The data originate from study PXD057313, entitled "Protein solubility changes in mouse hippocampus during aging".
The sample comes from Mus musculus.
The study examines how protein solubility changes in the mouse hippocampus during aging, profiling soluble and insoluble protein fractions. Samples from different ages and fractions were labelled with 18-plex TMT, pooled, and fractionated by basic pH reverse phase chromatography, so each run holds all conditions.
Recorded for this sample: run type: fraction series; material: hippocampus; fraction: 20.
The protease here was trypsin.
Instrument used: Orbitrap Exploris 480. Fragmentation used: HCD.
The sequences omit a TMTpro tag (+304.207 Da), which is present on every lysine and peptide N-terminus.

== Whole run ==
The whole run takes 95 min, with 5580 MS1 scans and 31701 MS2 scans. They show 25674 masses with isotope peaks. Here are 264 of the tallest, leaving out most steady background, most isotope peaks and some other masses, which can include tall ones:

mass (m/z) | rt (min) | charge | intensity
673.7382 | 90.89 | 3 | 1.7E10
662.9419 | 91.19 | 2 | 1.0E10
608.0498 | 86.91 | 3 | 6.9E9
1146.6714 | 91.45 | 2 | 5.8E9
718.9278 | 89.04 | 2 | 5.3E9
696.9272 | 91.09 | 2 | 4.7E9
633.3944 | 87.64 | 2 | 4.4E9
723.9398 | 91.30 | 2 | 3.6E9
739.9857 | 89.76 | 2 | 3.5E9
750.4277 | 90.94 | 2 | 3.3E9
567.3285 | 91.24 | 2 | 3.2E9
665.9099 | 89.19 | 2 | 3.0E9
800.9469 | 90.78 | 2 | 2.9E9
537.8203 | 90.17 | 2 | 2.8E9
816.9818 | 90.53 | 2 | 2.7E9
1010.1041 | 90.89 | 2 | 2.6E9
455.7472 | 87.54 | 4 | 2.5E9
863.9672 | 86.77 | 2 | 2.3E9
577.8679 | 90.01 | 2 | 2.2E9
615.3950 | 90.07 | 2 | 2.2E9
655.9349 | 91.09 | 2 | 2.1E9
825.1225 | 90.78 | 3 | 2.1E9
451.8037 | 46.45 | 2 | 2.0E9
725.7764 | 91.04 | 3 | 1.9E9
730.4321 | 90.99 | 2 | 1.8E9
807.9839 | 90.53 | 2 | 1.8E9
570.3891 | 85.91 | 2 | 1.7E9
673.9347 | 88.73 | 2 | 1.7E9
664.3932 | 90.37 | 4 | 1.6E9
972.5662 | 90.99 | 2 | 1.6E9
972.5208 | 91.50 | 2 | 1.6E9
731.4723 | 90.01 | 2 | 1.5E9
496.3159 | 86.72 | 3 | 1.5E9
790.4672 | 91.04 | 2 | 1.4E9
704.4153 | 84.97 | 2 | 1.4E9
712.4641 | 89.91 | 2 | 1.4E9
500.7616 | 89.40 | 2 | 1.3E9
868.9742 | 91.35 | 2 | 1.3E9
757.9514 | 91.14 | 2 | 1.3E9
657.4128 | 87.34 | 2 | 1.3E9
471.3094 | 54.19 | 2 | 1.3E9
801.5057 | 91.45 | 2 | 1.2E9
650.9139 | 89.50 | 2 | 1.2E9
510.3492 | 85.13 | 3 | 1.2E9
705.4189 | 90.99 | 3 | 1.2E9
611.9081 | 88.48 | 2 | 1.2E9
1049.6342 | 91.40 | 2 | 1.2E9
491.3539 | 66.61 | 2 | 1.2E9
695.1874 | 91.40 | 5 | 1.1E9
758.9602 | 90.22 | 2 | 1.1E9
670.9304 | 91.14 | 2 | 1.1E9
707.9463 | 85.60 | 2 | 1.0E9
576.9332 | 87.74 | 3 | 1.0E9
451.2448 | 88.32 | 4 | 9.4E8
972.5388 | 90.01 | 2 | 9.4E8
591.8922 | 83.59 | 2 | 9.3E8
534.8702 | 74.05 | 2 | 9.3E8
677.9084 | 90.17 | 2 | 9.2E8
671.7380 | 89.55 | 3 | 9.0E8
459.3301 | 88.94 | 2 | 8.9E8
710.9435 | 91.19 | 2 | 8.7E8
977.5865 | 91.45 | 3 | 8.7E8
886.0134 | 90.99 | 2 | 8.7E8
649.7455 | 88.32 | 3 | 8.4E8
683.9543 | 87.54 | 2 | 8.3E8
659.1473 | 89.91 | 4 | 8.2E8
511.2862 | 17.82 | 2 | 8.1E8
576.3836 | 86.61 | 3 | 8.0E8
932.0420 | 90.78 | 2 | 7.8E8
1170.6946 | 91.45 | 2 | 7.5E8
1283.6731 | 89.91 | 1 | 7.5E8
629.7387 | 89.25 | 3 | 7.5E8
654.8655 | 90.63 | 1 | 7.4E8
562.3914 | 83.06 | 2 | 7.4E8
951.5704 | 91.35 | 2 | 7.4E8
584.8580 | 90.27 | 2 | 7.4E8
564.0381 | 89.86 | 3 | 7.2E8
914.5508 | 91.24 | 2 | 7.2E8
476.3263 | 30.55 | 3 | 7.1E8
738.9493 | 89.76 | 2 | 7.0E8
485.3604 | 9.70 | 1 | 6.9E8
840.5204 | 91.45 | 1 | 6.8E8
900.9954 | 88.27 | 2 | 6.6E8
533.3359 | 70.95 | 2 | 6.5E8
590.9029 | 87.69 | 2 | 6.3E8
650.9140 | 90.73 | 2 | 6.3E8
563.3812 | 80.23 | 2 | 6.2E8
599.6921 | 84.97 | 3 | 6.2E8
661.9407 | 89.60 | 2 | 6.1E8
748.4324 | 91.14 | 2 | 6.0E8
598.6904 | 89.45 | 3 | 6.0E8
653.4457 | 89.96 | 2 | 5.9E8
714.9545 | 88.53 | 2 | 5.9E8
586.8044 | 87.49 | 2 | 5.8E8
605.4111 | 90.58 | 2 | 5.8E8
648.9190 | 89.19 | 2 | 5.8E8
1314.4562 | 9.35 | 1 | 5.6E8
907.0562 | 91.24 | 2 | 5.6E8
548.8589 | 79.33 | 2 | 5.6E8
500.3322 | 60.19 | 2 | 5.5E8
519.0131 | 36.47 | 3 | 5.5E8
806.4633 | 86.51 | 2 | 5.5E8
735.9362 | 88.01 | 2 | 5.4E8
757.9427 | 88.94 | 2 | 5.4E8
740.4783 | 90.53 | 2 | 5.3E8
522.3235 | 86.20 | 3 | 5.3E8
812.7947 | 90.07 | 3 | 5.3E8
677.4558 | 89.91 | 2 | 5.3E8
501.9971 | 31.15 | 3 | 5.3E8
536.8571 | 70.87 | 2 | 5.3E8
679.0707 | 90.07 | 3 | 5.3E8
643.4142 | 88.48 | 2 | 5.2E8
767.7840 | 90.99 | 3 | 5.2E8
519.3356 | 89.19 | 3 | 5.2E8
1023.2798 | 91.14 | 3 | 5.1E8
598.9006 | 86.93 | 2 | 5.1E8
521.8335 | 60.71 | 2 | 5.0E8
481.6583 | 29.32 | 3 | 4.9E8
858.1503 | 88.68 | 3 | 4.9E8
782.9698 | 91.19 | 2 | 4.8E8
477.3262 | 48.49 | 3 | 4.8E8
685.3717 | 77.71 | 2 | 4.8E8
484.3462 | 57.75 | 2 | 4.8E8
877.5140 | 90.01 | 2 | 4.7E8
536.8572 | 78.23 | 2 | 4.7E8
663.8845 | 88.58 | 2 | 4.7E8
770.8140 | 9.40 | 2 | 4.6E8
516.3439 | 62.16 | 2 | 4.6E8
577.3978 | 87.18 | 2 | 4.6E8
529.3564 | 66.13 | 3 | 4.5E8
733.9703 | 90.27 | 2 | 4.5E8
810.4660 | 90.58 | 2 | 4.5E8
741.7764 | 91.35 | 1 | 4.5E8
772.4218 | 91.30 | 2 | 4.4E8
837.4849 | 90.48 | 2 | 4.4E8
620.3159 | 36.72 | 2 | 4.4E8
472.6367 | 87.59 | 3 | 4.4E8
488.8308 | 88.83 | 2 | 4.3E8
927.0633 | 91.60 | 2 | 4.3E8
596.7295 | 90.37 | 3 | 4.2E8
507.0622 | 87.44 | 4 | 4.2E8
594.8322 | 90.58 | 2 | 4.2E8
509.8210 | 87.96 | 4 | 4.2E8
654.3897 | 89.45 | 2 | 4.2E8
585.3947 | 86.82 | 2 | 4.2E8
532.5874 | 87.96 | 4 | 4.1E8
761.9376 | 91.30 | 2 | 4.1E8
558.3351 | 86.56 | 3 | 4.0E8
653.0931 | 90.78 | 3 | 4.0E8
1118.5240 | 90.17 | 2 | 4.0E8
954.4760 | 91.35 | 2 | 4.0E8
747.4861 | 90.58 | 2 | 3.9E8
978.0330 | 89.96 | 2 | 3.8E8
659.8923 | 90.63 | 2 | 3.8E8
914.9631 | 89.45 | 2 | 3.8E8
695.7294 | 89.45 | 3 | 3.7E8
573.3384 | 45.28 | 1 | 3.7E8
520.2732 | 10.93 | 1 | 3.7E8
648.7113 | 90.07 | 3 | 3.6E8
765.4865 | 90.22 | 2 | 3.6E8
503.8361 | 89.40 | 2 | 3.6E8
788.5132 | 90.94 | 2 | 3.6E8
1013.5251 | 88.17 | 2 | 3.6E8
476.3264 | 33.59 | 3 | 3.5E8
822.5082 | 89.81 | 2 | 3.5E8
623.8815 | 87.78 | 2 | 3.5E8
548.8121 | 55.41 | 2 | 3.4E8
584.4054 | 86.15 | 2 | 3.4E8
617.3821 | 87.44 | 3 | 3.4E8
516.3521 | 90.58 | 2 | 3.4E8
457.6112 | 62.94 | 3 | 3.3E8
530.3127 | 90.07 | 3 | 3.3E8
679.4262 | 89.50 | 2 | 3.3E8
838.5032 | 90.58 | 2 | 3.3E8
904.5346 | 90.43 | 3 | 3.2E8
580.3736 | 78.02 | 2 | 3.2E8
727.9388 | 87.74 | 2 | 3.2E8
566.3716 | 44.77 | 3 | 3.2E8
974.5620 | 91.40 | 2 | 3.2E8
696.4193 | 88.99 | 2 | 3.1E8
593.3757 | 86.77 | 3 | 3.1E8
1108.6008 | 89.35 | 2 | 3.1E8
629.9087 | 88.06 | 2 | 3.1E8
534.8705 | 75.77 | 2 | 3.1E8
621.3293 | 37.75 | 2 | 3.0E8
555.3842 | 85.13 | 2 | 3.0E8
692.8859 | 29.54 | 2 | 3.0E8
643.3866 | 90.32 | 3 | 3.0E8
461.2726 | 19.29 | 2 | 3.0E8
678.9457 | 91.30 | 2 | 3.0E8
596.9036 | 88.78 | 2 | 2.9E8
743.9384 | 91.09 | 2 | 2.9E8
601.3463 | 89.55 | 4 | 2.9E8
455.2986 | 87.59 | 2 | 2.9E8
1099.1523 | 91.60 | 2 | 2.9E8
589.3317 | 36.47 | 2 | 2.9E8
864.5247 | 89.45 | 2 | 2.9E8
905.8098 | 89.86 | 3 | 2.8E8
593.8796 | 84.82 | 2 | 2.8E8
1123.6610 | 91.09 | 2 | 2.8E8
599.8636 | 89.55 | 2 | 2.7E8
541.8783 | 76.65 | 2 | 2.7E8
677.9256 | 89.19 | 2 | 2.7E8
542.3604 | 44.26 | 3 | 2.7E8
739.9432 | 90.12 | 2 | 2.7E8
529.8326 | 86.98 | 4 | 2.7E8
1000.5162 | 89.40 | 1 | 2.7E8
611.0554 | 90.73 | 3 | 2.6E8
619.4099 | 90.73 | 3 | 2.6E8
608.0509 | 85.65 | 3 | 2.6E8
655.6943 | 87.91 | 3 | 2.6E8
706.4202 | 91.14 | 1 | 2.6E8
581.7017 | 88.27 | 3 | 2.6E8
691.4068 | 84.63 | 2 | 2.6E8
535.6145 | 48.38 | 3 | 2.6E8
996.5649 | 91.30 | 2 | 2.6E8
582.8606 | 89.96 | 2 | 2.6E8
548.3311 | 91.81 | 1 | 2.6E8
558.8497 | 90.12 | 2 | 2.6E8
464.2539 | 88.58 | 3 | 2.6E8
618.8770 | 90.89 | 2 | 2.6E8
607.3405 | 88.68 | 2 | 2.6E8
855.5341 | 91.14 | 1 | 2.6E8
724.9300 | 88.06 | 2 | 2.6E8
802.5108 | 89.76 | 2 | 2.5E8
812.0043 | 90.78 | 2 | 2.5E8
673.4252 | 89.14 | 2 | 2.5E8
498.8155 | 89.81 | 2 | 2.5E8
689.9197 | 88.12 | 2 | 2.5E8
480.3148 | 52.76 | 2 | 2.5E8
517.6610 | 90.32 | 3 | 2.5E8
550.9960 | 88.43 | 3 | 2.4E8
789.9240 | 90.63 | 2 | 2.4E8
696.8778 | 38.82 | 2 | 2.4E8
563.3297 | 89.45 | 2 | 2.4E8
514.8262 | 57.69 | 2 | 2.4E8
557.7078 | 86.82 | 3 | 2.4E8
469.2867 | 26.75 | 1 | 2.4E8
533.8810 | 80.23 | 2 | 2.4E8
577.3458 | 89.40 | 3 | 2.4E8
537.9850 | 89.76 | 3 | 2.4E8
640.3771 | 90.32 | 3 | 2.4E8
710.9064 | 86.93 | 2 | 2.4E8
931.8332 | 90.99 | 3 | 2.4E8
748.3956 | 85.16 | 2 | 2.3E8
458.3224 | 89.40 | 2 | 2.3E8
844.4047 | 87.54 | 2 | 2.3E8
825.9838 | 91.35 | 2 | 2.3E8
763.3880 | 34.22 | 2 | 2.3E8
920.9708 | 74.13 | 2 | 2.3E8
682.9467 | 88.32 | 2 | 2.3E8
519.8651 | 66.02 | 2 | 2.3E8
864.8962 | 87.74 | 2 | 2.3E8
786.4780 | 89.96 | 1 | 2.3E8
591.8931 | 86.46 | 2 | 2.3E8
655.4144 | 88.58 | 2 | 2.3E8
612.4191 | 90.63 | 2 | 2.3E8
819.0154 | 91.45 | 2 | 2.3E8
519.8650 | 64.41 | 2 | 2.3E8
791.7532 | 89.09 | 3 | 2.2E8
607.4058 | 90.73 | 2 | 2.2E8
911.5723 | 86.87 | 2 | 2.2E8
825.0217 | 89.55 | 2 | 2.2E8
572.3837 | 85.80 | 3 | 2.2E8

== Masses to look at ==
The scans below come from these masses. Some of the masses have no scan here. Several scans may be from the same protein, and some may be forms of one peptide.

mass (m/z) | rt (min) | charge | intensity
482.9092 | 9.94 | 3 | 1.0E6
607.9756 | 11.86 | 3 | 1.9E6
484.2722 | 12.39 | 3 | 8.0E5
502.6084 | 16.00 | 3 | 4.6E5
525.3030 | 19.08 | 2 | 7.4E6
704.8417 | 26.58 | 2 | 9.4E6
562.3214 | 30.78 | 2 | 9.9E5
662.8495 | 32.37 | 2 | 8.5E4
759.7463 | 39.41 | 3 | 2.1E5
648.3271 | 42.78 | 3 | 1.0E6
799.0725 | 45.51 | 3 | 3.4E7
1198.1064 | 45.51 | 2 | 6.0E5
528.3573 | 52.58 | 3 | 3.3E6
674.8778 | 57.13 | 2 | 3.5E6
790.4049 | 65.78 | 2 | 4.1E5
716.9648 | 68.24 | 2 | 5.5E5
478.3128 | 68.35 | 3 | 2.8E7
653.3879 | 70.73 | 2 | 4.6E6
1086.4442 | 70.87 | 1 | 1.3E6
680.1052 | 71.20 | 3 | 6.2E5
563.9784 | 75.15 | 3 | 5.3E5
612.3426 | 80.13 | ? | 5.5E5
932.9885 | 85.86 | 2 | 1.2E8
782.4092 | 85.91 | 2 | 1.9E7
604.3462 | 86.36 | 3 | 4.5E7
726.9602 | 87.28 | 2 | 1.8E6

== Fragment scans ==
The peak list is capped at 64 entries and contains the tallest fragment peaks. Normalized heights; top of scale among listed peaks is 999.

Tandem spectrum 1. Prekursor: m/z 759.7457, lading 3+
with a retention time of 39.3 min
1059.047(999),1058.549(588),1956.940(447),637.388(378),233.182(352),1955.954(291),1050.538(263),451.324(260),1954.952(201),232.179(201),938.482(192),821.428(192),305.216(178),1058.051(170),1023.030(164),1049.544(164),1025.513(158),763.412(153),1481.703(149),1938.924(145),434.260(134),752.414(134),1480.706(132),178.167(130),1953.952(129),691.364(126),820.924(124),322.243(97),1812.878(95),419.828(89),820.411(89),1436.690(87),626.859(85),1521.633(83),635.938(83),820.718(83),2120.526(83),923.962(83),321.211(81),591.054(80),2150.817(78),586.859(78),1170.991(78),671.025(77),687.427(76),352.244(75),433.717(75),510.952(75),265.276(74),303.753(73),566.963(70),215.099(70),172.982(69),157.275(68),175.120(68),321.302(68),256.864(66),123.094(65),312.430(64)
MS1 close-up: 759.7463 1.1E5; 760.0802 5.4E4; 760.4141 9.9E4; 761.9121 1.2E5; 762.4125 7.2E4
Annotated peaks: 305.22: whole tag, 434.26: b1, 451.32: y1, 626.86: b5^2, 637.39: y3, 691.36: b3, 752.41: y4, 763.41: b8^2, 820.41: b4, 820.92: b9^2, 821.43: b9^2 iso1, 938.48: y6, 1025.51: y7
Sequence: EQEEKSGEDGEK, high
From: Matrin-3 (Matr3, Q8K310)

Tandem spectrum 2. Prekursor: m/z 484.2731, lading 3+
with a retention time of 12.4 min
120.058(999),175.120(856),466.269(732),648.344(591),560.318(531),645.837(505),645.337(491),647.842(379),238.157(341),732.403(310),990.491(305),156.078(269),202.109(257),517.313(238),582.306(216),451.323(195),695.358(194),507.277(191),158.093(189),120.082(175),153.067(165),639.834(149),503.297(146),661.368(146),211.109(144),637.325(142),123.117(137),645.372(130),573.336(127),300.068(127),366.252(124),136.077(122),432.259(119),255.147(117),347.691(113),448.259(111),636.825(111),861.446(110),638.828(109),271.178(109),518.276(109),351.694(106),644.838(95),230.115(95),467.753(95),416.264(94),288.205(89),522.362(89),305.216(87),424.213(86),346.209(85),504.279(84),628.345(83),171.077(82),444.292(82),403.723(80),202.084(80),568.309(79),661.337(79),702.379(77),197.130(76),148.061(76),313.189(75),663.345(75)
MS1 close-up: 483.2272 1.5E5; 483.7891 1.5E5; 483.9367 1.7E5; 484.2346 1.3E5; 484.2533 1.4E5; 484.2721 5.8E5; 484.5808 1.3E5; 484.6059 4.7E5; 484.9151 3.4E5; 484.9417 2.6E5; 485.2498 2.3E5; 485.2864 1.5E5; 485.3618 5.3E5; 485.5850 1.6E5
Annotated peaks: 158.09: y1-NH3, 175.12: y1, 271.18: y2-NH3, 288.21: y2, 305.22: whole tag, 351.69: b3-NH3^2, 403.72: b4^2, 416.26: y3, 467.75: b5^2, 517.31: y4, 518.28: b6^2, 573.34: b2-NH3, 582.31: b7^2, 628.35: y5-NH3, 645.37: y5, 702.38: b3-NH3, 732.40: y6, 861.45: y7, 990.49: y8
Sequence: REESQTQIR, high
From: Liprin-alpha-3 (Ppfia3, P60469)

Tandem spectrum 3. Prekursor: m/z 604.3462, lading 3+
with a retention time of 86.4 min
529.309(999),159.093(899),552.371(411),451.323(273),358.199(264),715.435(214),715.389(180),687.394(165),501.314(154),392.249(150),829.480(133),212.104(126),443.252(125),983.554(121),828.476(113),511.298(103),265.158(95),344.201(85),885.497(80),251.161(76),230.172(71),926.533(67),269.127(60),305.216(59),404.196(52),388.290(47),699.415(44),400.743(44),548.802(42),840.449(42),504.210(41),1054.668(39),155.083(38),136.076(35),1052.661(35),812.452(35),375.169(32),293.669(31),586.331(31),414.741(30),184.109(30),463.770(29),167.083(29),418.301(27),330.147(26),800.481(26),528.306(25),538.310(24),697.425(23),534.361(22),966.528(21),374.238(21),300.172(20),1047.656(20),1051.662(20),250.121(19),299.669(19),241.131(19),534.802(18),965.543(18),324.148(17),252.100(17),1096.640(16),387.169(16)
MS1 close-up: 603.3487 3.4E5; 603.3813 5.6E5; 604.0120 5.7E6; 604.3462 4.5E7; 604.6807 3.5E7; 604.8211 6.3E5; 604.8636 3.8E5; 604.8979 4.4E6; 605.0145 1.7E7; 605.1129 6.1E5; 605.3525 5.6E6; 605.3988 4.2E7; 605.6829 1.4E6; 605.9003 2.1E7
Annotated peaks: 136.08: imm(Y), 155.08: GP internal, 159.09: imm(W), 184.11: PN-CO internal, 212.10: PN internal, 265.16: b2^2, 269.13: GPN internal, 300.17: WL internal, 305.22: whole tag, 324.15: HW internal, 358.20: b3^2, 375.17: PNY internal, 392.25: b1, 414.74: b4^2, 443.25: b5^2, 451.32: y1, 463.77: y5^2, 501.31: a2, 511.30: b2-H2O, 529.31: b2, 534.36: y2-H2O, 548.80: b7^2, 552.37: y2, 687.39: a3, 697.43: y3-H2O, 715.39: b3, 715.44: y3, 800.48: a4, 812.45: y4-NH3, 828.48: b4, 829.48: y4, 885.50: b5, 926.53: y5, 965.54: y6-H2O, 966.53: y6-NH3, 983.55: y6, 1096.64: y7
Sequence: SHWLGPNYTK, high
From: AMP deaminase 2 (Ampd2, Q9DBT5)

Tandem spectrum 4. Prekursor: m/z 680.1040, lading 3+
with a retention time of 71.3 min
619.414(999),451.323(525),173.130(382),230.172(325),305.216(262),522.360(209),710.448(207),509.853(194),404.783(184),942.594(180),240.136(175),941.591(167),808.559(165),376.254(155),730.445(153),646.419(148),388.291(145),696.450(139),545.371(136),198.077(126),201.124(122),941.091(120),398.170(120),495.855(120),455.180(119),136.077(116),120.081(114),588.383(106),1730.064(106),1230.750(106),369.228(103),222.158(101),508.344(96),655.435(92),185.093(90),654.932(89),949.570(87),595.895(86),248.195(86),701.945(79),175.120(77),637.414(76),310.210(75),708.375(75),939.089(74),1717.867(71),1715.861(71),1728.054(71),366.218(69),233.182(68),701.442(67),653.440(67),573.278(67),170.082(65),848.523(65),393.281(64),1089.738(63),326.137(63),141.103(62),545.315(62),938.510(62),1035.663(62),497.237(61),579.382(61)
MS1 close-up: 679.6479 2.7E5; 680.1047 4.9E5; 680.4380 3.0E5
Annotated peaks: 305.22: whole tag, 310.21: y3^2, 376.25: b1, 404.78: b2^2, 451.32: y1, 509.85: b4^2, 522.36: y2, 545.37: b5^2, 595.90: b6^2, 619.41: y3, 637.41: b7-H2O^2, 646.42: b7^2, 701.44: b8-H2O^2, 701.95: b8-H2O^2 iso1, 710.45: b8^2, 730.45: y4-NH3, 808.56: b2, 848.52: y5, 949.57: y6, 1089.74: b5, 1230.75: y9
Sequence: AKPLATTQPAK, high
From: Microtubule-associated protein 4 (Map4, P27546)

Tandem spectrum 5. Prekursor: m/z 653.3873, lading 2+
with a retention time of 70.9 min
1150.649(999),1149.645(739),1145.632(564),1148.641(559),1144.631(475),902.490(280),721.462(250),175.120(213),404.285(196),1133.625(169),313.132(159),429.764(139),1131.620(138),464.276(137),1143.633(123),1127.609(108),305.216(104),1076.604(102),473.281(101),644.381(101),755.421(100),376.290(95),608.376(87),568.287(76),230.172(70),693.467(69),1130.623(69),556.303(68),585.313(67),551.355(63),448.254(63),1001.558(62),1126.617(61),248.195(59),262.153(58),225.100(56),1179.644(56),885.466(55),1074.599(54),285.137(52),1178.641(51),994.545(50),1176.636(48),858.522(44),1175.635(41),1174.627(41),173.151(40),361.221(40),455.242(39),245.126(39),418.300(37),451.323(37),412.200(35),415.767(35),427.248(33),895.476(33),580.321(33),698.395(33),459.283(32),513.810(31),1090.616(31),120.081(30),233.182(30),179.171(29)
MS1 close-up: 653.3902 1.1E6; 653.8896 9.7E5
Annotated peaks: 120.08: imm(F), 175.12: y1, 245.13: y2-NH3, 262.15: y2, 305.22: whole tag, 361.22: y3, 376.29: a1, 404.29: b1, 429.76: b5^2, 448.25: y4, 455.24: FGLH internal, 464.28: b6-H2O^2, 473.28: b6^2, 513.81: b7-H2O^2, 551.36: b2, 568.29: y5-NH3, 585.31: y5, 608.38: b3, 644.38: parent-H2O^2, 693.47: a4, 698.40: y6, 721.46: b4, 755.42: y7, 858.52: b5, 885.47: y8-NH3, 902.49: y8
Sequence: VFGLHSVSR, high
From: Dihydropyrimidinase-related protein 1 (Crmp1, P97427)

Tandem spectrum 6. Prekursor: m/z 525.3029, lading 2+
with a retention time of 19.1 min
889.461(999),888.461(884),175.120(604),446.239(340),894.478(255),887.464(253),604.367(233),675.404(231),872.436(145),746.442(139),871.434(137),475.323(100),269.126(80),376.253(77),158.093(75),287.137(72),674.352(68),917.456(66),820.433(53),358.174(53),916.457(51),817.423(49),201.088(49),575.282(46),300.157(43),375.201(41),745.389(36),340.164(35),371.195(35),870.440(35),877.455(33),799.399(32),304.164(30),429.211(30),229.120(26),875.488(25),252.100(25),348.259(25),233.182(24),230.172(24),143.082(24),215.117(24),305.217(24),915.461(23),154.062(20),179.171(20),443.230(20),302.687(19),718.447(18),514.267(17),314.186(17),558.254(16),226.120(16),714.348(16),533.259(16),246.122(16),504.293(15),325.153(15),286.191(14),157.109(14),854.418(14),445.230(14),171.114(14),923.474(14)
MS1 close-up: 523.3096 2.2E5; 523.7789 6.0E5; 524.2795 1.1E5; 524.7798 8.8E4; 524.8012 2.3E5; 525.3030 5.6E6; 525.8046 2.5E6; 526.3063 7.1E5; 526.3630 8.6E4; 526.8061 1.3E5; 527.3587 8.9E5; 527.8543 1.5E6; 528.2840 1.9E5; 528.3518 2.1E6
Annotated peaks: 157.11: y1-H2O, 158.09: y1-NH3, 175.12: y1, 287.14: y2-NH3, 300.16: VEA internal, 304.16: y2, 305.22: whole tag, 348.26: a1, 358.17: y3-NH3, 371.20: VEAA internal, 375.20: y3, 376.25: b1, 429.21: y4-NH3, 446.24: y4, 475.32: b2, 558.25: y5-NH3, 575.28: y5, 604.37: b3, 674.35: y6, 675.40: b4, 718.45: a5, 746.44: b5, 875.49: b6
Sequence: AVEAAER, high
From: Junctophilin-3 (Jph3, Q9ET77)

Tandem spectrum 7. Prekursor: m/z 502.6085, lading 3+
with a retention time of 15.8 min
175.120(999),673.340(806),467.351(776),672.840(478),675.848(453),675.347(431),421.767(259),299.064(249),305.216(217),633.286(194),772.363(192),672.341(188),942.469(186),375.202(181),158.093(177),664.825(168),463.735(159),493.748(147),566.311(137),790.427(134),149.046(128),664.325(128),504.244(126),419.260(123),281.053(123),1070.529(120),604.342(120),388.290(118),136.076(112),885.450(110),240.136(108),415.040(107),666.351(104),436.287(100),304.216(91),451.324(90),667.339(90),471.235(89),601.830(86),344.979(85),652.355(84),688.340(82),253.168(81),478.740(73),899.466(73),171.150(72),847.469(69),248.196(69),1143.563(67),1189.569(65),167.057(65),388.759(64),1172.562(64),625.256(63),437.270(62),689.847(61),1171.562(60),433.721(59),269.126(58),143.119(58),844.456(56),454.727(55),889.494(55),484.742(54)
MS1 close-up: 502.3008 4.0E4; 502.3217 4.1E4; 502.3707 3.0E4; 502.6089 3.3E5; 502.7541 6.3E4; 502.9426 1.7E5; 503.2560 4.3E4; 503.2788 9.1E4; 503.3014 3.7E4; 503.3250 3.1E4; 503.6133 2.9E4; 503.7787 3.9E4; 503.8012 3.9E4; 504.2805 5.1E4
Annotated peaks: 158.09: y1-NH3, 175.12: y1, 305.22: whole tag, 375.20: y3, 419.26: b1, 437.27: b5^2, 504.24: y4, 566.31: b7^2, 601.83: b8^2, 604.34: b3, 633.29: y5, 666.35: b9^2, 772.36: y6-NH3, 885.45: y7-NH3, 942.47: y8-NH3, 1070.53: y9-NH3
Sequence: NQGLREEAER, high
From: Huntingtin-interacting protein 1-related protein (Hip1r, Q9JKY5)

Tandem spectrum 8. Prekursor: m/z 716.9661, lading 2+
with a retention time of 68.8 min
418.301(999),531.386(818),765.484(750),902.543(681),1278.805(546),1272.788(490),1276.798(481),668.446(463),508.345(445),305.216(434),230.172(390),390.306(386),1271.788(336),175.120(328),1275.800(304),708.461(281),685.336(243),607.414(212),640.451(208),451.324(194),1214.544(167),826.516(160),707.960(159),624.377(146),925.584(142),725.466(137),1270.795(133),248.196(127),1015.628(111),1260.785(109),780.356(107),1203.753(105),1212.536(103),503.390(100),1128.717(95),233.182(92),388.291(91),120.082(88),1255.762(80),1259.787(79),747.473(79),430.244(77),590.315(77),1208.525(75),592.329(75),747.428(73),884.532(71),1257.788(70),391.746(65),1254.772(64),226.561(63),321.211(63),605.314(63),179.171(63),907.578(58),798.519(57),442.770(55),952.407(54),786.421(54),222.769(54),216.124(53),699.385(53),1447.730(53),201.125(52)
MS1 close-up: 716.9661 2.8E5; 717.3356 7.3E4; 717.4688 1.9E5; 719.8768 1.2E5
Annotated peaks: 201.13: TV internal, 305.22: whole tag, 390.31: a1, 418.30: b1, 442.77: y6-H2O^2, 451.32: y1, 503.39: a2, 508.35: y2, 531.39: b2, 607.41: y3, 640.45: a3, 668.45: b3, 707.96: parent-H2O^2, 708.46: y4, 725.47: b4, 747.47: y5-H2O, 765.48: y5, 798.52: a5, 826.52: b5, 884.53: y6-H2O, 902.54: y6, 907.58: b6-H2O, 925.58: b6, 1015.63: y7
Sequence: LIHGTVGK, high
From: Hepatic and glial cell adhesion molecule (Hepacam, Q640R3)

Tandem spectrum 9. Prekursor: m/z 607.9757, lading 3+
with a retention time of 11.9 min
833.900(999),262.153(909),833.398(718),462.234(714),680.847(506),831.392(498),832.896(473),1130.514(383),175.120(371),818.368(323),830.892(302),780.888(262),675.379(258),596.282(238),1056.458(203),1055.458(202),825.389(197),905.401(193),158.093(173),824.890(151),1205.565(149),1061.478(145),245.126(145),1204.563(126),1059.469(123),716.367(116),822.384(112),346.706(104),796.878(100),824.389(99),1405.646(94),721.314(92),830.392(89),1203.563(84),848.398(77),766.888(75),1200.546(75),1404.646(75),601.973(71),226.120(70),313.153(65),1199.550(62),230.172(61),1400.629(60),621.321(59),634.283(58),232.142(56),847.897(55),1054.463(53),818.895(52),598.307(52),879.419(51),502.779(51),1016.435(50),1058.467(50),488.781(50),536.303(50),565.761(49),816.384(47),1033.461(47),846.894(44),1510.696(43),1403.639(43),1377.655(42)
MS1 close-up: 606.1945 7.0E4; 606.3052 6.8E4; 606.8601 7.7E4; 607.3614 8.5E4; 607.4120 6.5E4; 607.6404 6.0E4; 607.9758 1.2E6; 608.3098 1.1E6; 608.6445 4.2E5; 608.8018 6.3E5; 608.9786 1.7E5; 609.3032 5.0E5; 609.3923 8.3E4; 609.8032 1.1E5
Annotated peaks: 158.09: y1-NH3, 175.12: y1, 226.12: PQ internal, 245.13: y2-NH3, 262.15: y2, 313.15: PQS internal, 346.71: b4^2, 462.23: y4, 502.78: b7^2, 536.30: b3, 565.76: y11^2, 601.97: parent-H2O^3, 634.28: y6, 675.38: b4-NH3, 680.85: b11^2, 716.37: b12^2, 721.31: y7, 780.89: b13^2, 818.37: y8, 905.40: y9, 1016.44: y10-NH3, 1033.46: y10, 1130.51: y11
Sequence: SGSRPQSPSGDAESR, high
From: Kelch repeat and BTB domain-containing protein 11 (Kbtbd11, Q8BNW9)

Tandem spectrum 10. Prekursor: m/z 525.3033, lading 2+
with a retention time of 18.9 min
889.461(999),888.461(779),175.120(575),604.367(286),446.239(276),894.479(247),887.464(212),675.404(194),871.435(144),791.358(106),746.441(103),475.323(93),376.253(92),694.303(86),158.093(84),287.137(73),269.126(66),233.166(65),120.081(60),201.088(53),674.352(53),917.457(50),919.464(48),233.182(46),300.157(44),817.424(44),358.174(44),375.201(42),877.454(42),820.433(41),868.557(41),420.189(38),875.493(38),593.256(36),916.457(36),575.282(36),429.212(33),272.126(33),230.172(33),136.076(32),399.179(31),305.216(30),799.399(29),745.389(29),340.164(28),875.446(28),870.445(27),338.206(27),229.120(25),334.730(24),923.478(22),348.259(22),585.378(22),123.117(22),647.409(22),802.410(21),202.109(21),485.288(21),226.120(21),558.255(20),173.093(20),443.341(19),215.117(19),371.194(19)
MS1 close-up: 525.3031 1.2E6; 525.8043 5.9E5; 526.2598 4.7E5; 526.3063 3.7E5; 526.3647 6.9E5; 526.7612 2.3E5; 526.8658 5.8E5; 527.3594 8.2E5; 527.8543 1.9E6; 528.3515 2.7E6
Same precursor as scan 6 and at about the same time. Shared peaks include that scan's b4, b5, b6, y1, y3, y4, y5 and y6.
Annotated peaks: 158.09: y1-NH3, 175.12: y1, 272.13: EAA internal, 287.14: y2-NH3, 300.16: VEA internal, 305.22: whole tag, 348.26: a1, 358.17: y3-NH3, 371.19: VEAA internal, 375.20: y3, 376.25: b1, 429.21: y4-NH3, 446.24: y4, 475.32: b2, 558.26: y5-NH3, 575.28: y5, 604.37: b3, 647.41: a4, 674.35: y6, 675.40: b4, 746.44: b5, 875.49: b6
Sequence: AVEAAER, high
From: Junctophilin-3 (Jph3, Q9ET77)

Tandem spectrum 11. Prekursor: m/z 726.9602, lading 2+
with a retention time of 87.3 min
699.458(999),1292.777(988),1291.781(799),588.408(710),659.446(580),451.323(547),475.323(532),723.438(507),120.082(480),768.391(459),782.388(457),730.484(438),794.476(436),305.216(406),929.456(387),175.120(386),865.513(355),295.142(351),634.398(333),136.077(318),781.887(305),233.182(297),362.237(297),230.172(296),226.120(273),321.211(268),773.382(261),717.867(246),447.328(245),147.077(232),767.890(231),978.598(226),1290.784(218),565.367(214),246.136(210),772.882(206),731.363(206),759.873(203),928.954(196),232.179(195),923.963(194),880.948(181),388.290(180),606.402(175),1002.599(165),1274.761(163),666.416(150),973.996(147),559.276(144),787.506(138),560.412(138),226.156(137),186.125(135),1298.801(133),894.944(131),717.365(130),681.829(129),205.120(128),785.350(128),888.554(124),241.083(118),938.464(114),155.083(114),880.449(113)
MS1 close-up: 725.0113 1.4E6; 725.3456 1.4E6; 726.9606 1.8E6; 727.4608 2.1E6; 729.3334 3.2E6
Annotated peaks: 305.22: whole tag, 362.24: b1, 447.33: a2, 451.32: y1, 475.32: b2, 560.41: a3, 565.37: y2, 588.41: b3, 659.45: b4, 666.42: y3, 723.44: y4, 730.48: b5, 787.51: b6, 794.48: y5, 865.51: y6, 888.55: b7, 978.60: y7, 1002.60: b8
Sequence: GLLAAGTNK, high
From: Intraflagellar transport protein 140 homolog (Ift140, E9PY46)

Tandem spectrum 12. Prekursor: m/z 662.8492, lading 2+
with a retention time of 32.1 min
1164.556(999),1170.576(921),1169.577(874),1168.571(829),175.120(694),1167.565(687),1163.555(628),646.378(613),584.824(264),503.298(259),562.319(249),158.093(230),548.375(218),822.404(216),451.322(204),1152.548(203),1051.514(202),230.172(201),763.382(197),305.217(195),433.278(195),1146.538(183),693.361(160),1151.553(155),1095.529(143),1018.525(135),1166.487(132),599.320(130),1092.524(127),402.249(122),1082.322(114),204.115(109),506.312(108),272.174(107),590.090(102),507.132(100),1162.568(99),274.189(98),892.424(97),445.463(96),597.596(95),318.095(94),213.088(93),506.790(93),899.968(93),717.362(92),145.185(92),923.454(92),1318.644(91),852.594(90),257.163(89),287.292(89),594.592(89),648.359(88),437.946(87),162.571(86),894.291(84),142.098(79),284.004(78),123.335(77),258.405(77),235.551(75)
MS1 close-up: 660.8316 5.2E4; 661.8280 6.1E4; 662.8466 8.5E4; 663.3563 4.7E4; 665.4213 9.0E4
Annotated peaks: 158.09: y1-NH3, 175.12: y1, 257.16: y2-NH3, 274.19: y2, 305.22: whole tag, 402.25: y3, 433.28: b1, 503.30: y4, 562.32: b2, 693.36: b3, 763.38: y6, 822.40: b4, 892.42: y7, 923.45: b5, 1051.51: b6
Sequence: QEMETQVR, high
From: Huntingtin-interacting protein 1-related protein (Hip1r, Q9JKY5)

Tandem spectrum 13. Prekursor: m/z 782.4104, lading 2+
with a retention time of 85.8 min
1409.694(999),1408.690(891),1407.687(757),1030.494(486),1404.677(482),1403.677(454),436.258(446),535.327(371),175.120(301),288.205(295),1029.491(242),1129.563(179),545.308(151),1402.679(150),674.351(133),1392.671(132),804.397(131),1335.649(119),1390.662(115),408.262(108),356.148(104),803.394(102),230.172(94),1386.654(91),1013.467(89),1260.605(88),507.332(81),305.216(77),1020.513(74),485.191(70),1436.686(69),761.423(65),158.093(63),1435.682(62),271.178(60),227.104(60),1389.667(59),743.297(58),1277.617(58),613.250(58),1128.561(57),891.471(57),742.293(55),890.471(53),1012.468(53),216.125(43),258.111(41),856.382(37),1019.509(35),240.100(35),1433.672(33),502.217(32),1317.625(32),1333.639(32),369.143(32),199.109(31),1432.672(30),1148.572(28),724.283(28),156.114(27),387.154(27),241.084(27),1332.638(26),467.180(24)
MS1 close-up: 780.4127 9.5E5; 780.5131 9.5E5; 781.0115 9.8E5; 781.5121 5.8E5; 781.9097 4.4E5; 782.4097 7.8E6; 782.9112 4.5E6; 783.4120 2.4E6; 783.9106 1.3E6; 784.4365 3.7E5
Annotated peaks: 158.09: y1-NH3, 175.12: y1, 271.18: y2-NH3, 288.21: y2, 305.22: whole tag, 356.15: PEE internal, 369.14: EEQ-H2O internal, 387.15: EEQ internal, 408.26: a1, 436.26: b1, 485.19: PEEE internal, 507.33: a2, 535.33: b2, 545.31: y4, 613.25: PEEEQ internal, 674.35: y5, 742.29: PEEEQE internal, 761.42: b4, 803.39: y6, 890.47: b5, 891.47: b5 iso1, 1012.47: y8-NH3, 1019.51: b6, 1029.49: y8, 1128.56: y9, 1129.56: b7-H2O
Sequence: MVPEEEQELR, high
From: Retinaldehyde-binding protein 1 (Rlbp1, Q9Z275)

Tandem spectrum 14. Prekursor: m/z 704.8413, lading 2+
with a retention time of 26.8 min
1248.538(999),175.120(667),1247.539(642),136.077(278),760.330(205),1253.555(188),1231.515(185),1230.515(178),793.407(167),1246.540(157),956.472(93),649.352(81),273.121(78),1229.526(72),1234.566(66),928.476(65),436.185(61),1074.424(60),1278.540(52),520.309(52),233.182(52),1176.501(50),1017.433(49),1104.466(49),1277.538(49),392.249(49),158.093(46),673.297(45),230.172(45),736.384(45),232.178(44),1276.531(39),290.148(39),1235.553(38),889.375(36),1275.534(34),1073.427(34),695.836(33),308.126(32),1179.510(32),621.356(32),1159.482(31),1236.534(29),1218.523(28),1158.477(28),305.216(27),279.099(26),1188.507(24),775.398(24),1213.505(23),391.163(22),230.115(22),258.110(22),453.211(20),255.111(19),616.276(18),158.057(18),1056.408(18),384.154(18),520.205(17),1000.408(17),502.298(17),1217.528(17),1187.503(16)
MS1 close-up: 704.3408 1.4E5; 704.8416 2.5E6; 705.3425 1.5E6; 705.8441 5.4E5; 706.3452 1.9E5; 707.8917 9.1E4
Annotated peaks: 136.08: imm(Y), 158.09: y1-NH3, 175.12: y1, 273.12: y2-NH3, 290.15: y2, 305.22: whole tag, 308.13: SGY internal, 392.25: b1, 436.19: y3-NH3, 453.21: y3, 502.30: b2-H2O, 520.31: b2, 616.28: y4, 621.36: a3, 649.35: b3, 673.30: y5, 695.84: parent-H2O^2, 736.38: b4, 760.33: y6, 775.40: b5-H2O, 793.41: b5, 889.38: y7, 928.48: a6, 956.47: b6, 1000.41: y8-NH3, 1017.43: y8, 1217.53: b8-NH3, 1234.57: b8
Sequence: SQESGYYDR, high
From: Matrin-3 (Matr3, Q8K310)

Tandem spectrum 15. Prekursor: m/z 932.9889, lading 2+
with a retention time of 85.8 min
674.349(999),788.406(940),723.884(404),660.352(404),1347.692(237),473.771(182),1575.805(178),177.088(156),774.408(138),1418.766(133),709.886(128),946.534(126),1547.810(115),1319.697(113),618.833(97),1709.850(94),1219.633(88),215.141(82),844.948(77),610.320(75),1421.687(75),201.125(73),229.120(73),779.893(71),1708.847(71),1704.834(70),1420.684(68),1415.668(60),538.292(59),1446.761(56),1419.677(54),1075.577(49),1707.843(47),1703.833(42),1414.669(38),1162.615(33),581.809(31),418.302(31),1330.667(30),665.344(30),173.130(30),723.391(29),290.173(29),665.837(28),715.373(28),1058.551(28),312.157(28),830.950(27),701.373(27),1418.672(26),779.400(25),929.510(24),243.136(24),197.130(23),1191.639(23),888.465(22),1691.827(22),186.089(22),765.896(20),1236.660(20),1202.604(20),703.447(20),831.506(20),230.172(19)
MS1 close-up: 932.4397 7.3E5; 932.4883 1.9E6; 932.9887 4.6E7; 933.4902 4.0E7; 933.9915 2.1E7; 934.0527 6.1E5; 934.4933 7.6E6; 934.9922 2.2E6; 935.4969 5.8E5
Annotated peaks: 173.13: IS-CO internal, 177.09: y2, 186.09: GQ internal, 201.13: IS internal, 215.14: EI-CO internal, 229.12: VE internal, 243.14: EI internal, 290.17: y3, 418.30: b1, 581.81: b7^2, 610.32: b8^2, 665.34: b9-H2O^2, 665.84: b9-NH3^2, 674.35: b9^2, 703.45: b3, 715.37: b10-NH3^2, 723.88: b10^2, 779.40: b11-H2O^2, 779.89: b11-NH3^2, 788.41: b11^2, 831.51: b4, 844.95: b12^2, 888.47: b13^2, 929.51: b5-NH3, 946.53: b5, 1058.55: b6-NH3, 1075.58: b6, 1162.62: b7, 1191.64: a8, 1202.60: b8-NH3, 1219.63: b8, 1319.70: a9, 1330.67: b9-NH3, 1347.69: b9, 1418.77: a10, 1446.76: b10, 1547.81: a11, 1575.81: b11
Sequence: IREQDESGQVEISA, high
From: Hepatic and glial cell adhesion molecule (Hepacam, Q640R3)

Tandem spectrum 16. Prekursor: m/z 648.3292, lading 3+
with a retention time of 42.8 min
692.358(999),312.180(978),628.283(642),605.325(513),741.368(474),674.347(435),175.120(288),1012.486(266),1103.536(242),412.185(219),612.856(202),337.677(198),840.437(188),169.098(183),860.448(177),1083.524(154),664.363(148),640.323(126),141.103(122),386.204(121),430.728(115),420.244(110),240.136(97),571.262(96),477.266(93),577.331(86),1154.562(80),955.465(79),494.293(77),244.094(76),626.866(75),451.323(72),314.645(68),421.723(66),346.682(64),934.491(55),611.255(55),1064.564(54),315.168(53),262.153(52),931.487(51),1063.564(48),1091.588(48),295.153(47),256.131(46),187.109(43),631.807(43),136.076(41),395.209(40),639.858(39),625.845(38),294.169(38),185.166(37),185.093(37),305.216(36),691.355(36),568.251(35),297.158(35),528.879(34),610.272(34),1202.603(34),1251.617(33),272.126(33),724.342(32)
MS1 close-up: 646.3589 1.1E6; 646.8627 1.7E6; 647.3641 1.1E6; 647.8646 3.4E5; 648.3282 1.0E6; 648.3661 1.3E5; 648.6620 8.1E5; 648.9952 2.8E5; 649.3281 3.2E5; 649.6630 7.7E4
Annotated peaks: 141.10: PA-CO internal, 169.10: PA internal, 175.12: y1, 185.09: SP internal, 240.14: PAA internal, 244.09: AGD internal, 256.13: SPA internal, 272.13: GDV internal, 294.17: y2-H2O, 295.15: y2-NH3, 297.16: PAAG internal, 305.22: whole tag, 312.18: y2, 314.65: y6^2, 315.17: IGGS internal, 412.19: PAAGD internal, 420.24: b1, 477.27: b2, 571.26: y5, 577.33: a3, 605.33: b3, 610.27: y6-H2O, 611.26: y6-NH3, 628.28: y6, 664.36: a4, 674.35: b4-H2O, 692.36: b4, 724.34: y7-NH3, 741.37: y7, 840.44: y8, 860.45: b6, 931.49: b7, 955.47: y9, 1012.49: y10, 1083.52: y11, 1103.54: b9, 1154.56: y12, 1202.60: b10, 1251.62: y13
Sequence: DGQSPAAGDVIGGSDHR, high
From: Dyslexia-associated protein KIAA0319 homolog (Kiaa0319, Q5SZV5)

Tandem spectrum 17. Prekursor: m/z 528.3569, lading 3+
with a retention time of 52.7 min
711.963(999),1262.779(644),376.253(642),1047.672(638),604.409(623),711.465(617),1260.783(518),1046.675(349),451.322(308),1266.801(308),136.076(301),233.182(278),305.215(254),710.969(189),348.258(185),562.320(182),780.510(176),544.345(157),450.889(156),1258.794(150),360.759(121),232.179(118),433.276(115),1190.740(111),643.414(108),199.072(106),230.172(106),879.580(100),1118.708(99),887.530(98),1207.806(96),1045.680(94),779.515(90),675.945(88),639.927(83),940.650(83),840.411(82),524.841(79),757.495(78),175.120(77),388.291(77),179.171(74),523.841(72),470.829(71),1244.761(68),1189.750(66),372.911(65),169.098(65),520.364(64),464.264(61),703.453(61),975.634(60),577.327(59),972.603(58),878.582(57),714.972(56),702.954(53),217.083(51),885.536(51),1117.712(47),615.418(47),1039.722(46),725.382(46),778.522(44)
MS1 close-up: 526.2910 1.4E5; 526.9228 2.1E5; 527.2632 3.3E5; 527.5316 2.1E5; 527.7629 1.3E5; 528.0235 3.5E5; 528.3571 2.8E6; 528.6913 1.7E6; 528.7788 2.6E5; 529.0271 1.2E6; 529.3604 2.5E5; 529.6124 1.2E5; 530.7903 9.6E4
Annotated peaks: 305.22: whole tag, 348.26: a1, 376.25: b1, 451.32: y1, 470.83: y3^2, 520.36: y4^2, 544.35: b3, 604.41: y6^2, 615.42: a4, 643.41: b4, 757.50: PAVGK internal, 940.65: y3, 1039.72: y4, 1207.81: y6
Sequence: APAVGKK, fairly high
From: Histone H2AX (H2ax, P27661)

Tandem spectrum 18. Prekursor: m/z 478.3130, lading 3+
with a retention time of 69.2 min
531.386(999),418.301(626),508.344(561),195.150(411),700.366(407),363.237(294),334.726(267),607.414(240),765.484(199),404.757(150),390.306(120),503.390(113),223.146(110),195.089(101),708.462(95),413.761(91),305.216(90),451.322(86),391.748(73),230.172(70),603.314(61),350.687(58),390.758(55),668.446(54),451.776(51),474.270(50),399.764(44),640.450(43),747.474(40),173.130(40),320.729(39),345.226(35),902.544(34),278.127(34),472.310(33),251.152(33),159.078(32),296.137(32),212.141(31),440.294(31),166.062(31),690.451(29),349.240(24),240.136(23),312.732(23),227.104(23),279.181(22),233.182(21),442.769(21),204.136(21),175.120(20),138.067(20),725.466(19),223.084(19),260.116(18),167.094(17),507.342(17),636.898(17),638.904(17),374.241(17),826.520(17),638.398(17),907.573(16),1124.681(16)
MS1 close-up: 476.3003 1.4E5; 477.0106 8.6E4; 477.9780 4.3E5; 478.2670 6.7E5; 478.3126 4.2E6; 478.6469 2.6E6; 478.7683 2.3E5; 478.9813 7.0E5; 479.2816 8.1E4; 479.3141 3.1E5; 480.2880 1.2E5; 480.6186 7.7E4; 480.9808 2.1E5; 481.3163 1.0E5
Same neutral mass as scan 8, in a different charge state and at about the same time. The peaks in common include that scan's b4, b5, y1, y2, y3, y4, y5 and y6.
Annotated peaks: 159.08: GT internal, 167.09: HG-CO internal, 195.09: HG internal, 251.15: IH internal, 278.13: HGT-H2O internal, 296.14: HGT internal, 305.22: whole tag, 334.73: b3^2, 363.24: b4^2, 374.24: y5-H2O^2, 390.31: a1, 404.76: b5-H2O^2, 413.76: b5^2, 418.30: b1, 442.77: y6-H2O^2, 451.32: y1, 451.78: y6^2, 472.31: parent-H2O^3, 503.39: a2, 508.34: y2, 531.39: b2, 607.41: y3, 640.45: a3, 668.45: b3, 690.45: y4-H2O, 708.46: y4, 725.47: b4, 747.47: y5-H2O, 765.48: y5, 826.52: b5, 902.54: y6, 907.57: b6-H2O
Sequence: LIHGTVGK, high
From: Hepatic and glial cell adhesion molecule (Hepacam, Q640R3)

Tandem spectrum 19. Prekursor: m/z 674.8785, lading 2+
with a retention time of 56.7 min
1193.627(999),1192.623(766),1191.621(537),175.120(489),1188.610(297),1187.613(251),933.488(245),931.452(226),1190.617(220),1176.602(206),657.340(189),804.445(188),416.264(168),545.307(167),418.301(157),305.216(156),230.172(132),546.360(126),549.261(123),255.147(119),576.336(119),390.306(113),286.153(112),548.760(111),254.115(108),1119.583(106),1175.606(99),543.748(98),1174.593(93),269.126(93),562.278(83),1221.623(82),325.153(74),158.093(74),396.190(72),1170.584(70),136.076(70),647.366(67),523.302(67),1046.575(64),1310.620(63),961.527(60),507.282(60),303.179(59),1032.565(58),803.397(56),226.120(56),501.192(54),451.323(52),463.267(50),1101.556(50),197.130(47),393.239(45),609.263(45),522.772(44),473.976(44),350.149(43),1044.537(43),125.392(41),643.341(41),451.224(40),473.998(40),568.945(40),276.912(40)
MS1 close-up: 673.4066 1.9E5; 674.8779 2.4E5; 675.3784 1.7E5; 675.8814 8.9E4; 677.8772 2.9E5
Annotated peaks: 158.09: y1-NH3, 175.12: y1, 286.15: y2-NH3, 303.18: y2, 305.22: whole tag, 390.31: a1, 416.26: y3, 418.30: b1, 545.31: y4, 546.36: b2, 803.40: y6, 804.45: b4, 931.45: y7, 933.49: b5, 1046.58: b6
Sequence: IQEEELQR, high
From: StAR-related lipid transfer protein 7, mitochondrial (Stard7, Q8R1R3)

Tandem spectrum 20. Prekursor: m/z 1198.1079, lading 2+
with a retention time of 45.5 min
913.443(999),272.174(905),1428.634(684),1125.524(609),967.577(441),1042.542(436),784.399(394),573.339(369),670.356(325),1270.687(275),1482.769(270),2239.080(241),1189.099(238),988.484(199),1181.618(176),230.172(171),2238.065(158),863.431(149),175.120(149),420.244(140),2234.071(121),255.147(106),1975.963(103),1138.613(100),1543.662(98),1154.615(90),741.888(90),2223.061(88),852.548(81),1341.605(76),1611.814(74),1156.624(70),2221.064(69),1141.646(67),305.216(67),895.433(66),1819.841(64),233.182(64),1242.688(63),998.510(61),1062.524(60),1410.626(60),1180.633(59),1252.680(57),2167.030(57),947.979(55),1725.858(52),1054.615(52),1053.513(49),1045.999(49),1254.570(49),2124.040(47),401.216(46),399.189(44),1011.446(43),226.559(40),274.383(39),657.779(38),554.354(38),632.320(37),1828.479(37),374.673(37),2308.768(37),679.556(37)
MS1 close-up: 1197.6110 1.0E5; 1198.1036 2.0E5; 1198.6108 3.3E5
Annotated peaks: 175.12: y1, 255.15: y2-NH3, 272.17: y2, 305.22: whole tag, 399.19: PATE internal, 401.22: y3, 420.24: b1, 670.36: y6, 741.89: b8^2, 784.40: y7, 852.55: b2, 863.43: b10^2, 895.43: y8-H2O, 913.44: y8, 967.58: b3, 988.48: y15^2, 1011.45: y9-NH3, 1053.51: b14-H2O^2, 1054.62: b4, 1062.52: b14^2, 1125.52: y10, 1141.65: b5, 1189.10: parent-H2O^2, 1242.69: a6, 1252.68: b6-H2O, 1254.57: y11, 1270.69: b6, 1341.61: y12, 1410.63: y13-H2O, 1428.63: y13, 1482.77: b8, 1543.66: y14, 1611.81: b9, 1725.86: b10, 1975.96: y15, 2124.04: b14
Sequence: DKDSSEPDENPATEPR, high
From: Hepatic and glial cell adhesion molecule (Hepacam, Q640R3)

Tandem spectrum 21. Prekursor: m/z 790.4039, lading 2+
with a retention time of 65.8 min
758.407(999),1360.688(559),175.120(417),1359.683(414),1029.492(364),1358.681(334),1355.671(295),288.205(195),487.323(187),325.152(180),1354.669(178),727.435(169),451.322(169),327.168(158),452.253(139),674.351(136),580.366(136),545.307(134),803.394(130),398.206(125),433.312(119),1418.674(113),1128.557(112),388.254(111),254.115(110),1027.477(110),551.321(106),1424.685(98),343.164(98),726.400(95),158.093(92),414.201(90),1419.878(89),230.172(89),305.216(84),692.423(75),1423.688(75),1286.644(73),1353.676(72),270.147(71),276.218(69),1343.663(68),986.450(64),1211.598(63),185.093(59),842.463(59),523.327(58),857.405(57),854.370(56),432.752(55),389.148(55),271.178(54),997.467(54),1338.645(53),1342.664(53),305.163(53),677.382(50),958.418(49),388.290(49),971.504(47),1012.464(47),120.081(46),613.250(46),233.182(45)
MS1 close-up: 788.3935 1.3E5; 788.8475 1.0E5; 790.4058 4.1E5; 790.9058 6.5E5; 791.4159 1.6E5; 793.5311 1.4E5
Compared with scan 13, the neutral mass is about 15.99 Da heavier. Shared peaks include scan 13's y1, y2, y4, y5, y6, y8 and y9. Moved by the same mass: scan 13's b1 to 452.25, b2 to 551.32.
Annotated peaks: 158.09: y1-NH3, 175.12: y1, 271.18: y2-NH3, 288.21: y2, 305.22: whole tag, 452.25: b1, 487.32: b2-CH4SO, 523.33: a2, 545.31: y4, 551.32: b2, 613.25: PEEEQ internal, 674.35: y5, 758.41: parent-CH4SO^2, 803.39: y6, 842.46: b5-CH4SO, 971.50: b6-CH4SO, 1012.46: y8-NH3, 1029.49: y8, 1128.56: y9
Sequence: M(+15.99)VPEEEQELR, high
From: Retinaldehyde-binding protein 1 (Rlbp1, Q9Z275)

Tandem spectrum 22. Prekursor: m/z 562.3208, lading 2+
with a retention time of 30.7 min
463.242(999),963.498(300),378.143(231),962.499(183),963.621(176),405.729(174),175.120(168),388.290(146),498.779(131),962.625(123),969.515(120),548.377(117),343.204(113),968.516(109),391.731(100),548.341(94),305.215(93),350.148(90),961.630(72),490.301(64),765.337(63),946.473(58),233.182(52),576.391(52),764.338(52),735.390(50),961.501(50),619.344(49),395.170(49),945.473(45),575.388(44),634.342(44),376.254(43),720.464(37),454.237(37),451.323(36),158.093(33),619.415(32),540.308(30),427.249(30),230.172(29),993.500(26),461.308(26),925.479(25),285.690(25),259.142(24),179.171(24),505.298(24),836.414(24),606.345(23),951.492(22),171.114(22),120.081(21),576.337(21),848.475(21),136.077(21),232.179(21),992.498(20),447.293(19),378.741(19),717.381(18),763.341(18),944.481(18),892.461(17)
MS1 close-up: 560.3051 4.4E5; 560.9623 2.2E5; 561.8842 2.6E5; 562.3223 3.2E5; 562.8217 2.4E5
Annotated peaks: 158.09: y1-NH3, 175.12: y1, 259.14: y2-NH3, 305.22: whole tag, 376.25: b1, 490.30: y4, 505.30: b2, 606.35: a3, 619.34: y5, 634.34: b3, 717.38: b4-H2O, 735.39: b4, 848.48: b5
Sequence: AEETLTR, fairly high
From: ATP-dependent RNA helicase DDX50 (Ddx50, Q99MJ9)

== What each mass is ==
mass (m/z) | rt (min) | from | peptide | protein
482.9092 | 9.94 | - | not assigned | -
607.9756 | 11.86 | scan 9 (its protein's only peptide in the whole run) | SGSRPQSPSGDAESR | Kbtbd11 (rests on one peptide)
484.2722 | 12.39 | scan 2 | REESQTQIR | Ppfia3
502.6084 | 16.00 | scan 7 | NQGLREEAER | Hip1r
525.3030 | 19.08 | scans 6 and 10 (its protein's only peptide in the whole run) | AVEAAER | Jph3 (rests on one peptide)
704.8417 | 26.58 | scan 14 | SQESGYYDR | Matr3
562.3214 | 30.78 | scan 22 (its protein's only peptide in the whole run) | AEETLTR | Ddx50 (rests on one peptide)
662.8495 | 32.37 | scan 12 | QEMETQVR | Hip1r
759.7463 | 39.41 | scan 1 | EQEEKSGEDGEK | Matr3
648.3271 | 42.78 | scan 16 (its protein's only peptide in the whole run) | DGQSPAAGDVIGGSDHR | Kiaa0319 (rests on one peptide)
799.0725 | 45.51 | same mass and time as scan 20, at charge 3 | DKDSSEPDENPATEPR | Hepacam
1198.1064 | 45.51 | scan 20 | DKDSSEPDENPATEPR | Hepacam
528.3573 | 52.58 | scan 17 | APAVGKK | H2ax
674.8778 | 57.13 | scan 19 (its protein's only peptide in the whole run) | IQEEELQR | Stard7 (rests on one peptide)
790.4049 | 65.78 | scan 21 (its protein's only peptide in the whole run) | M(+15.99)VPEEEQELR | Rlbp1 (rests on one peptide)
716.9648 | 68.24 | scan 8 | LIHGTVGK | Hepacam
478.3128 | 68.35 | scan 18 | LIHGTVGK | Hepacam
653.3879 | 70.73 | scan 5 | VFGLHSVSR | Crmp1
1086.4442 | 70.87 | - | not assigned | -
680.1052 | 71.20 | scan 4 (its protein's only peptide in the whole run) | AKPLATTQPAK | Map4 (rests on one peptide)
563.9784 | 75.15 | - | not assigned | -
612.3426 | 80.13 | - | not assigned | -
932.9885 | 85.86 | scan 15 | IREQDESGQVEISA | Hepacam
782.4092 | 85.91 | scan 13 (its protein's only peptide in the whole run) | MVPEEEQELR | Rlbp1 (rests on one peptide)
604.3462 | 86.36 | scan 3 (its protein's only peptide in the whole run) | SHWLGPNYTK | Ampd2 (rests on one peptide)
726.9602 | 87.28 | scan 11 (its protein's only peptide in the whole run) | GLLAAGTNK | Ift140 (rests on one peptide)

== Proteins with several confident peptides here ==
- Scans 1 and 14: 2 peptides of Matrin-3 (Matr3, Q8K310). These scans cover residues 208-216 and 625-636 of its 846 residues.
- Scans 7 and 12: 2 peptides of Huntingtin-interacting protein 1-related protein (Hip1r, Q9JKY5). These scans cover residues 429-438 and 979-986 of its 1068 residues.
- Scans 8, 15, 18 and 20: 3 peptides of Hepatic and glial cell adhesion molecule (Hepacam, Q640R3). These scans cover residues 42-49, 317-332 and 405-418 of its 418 residues.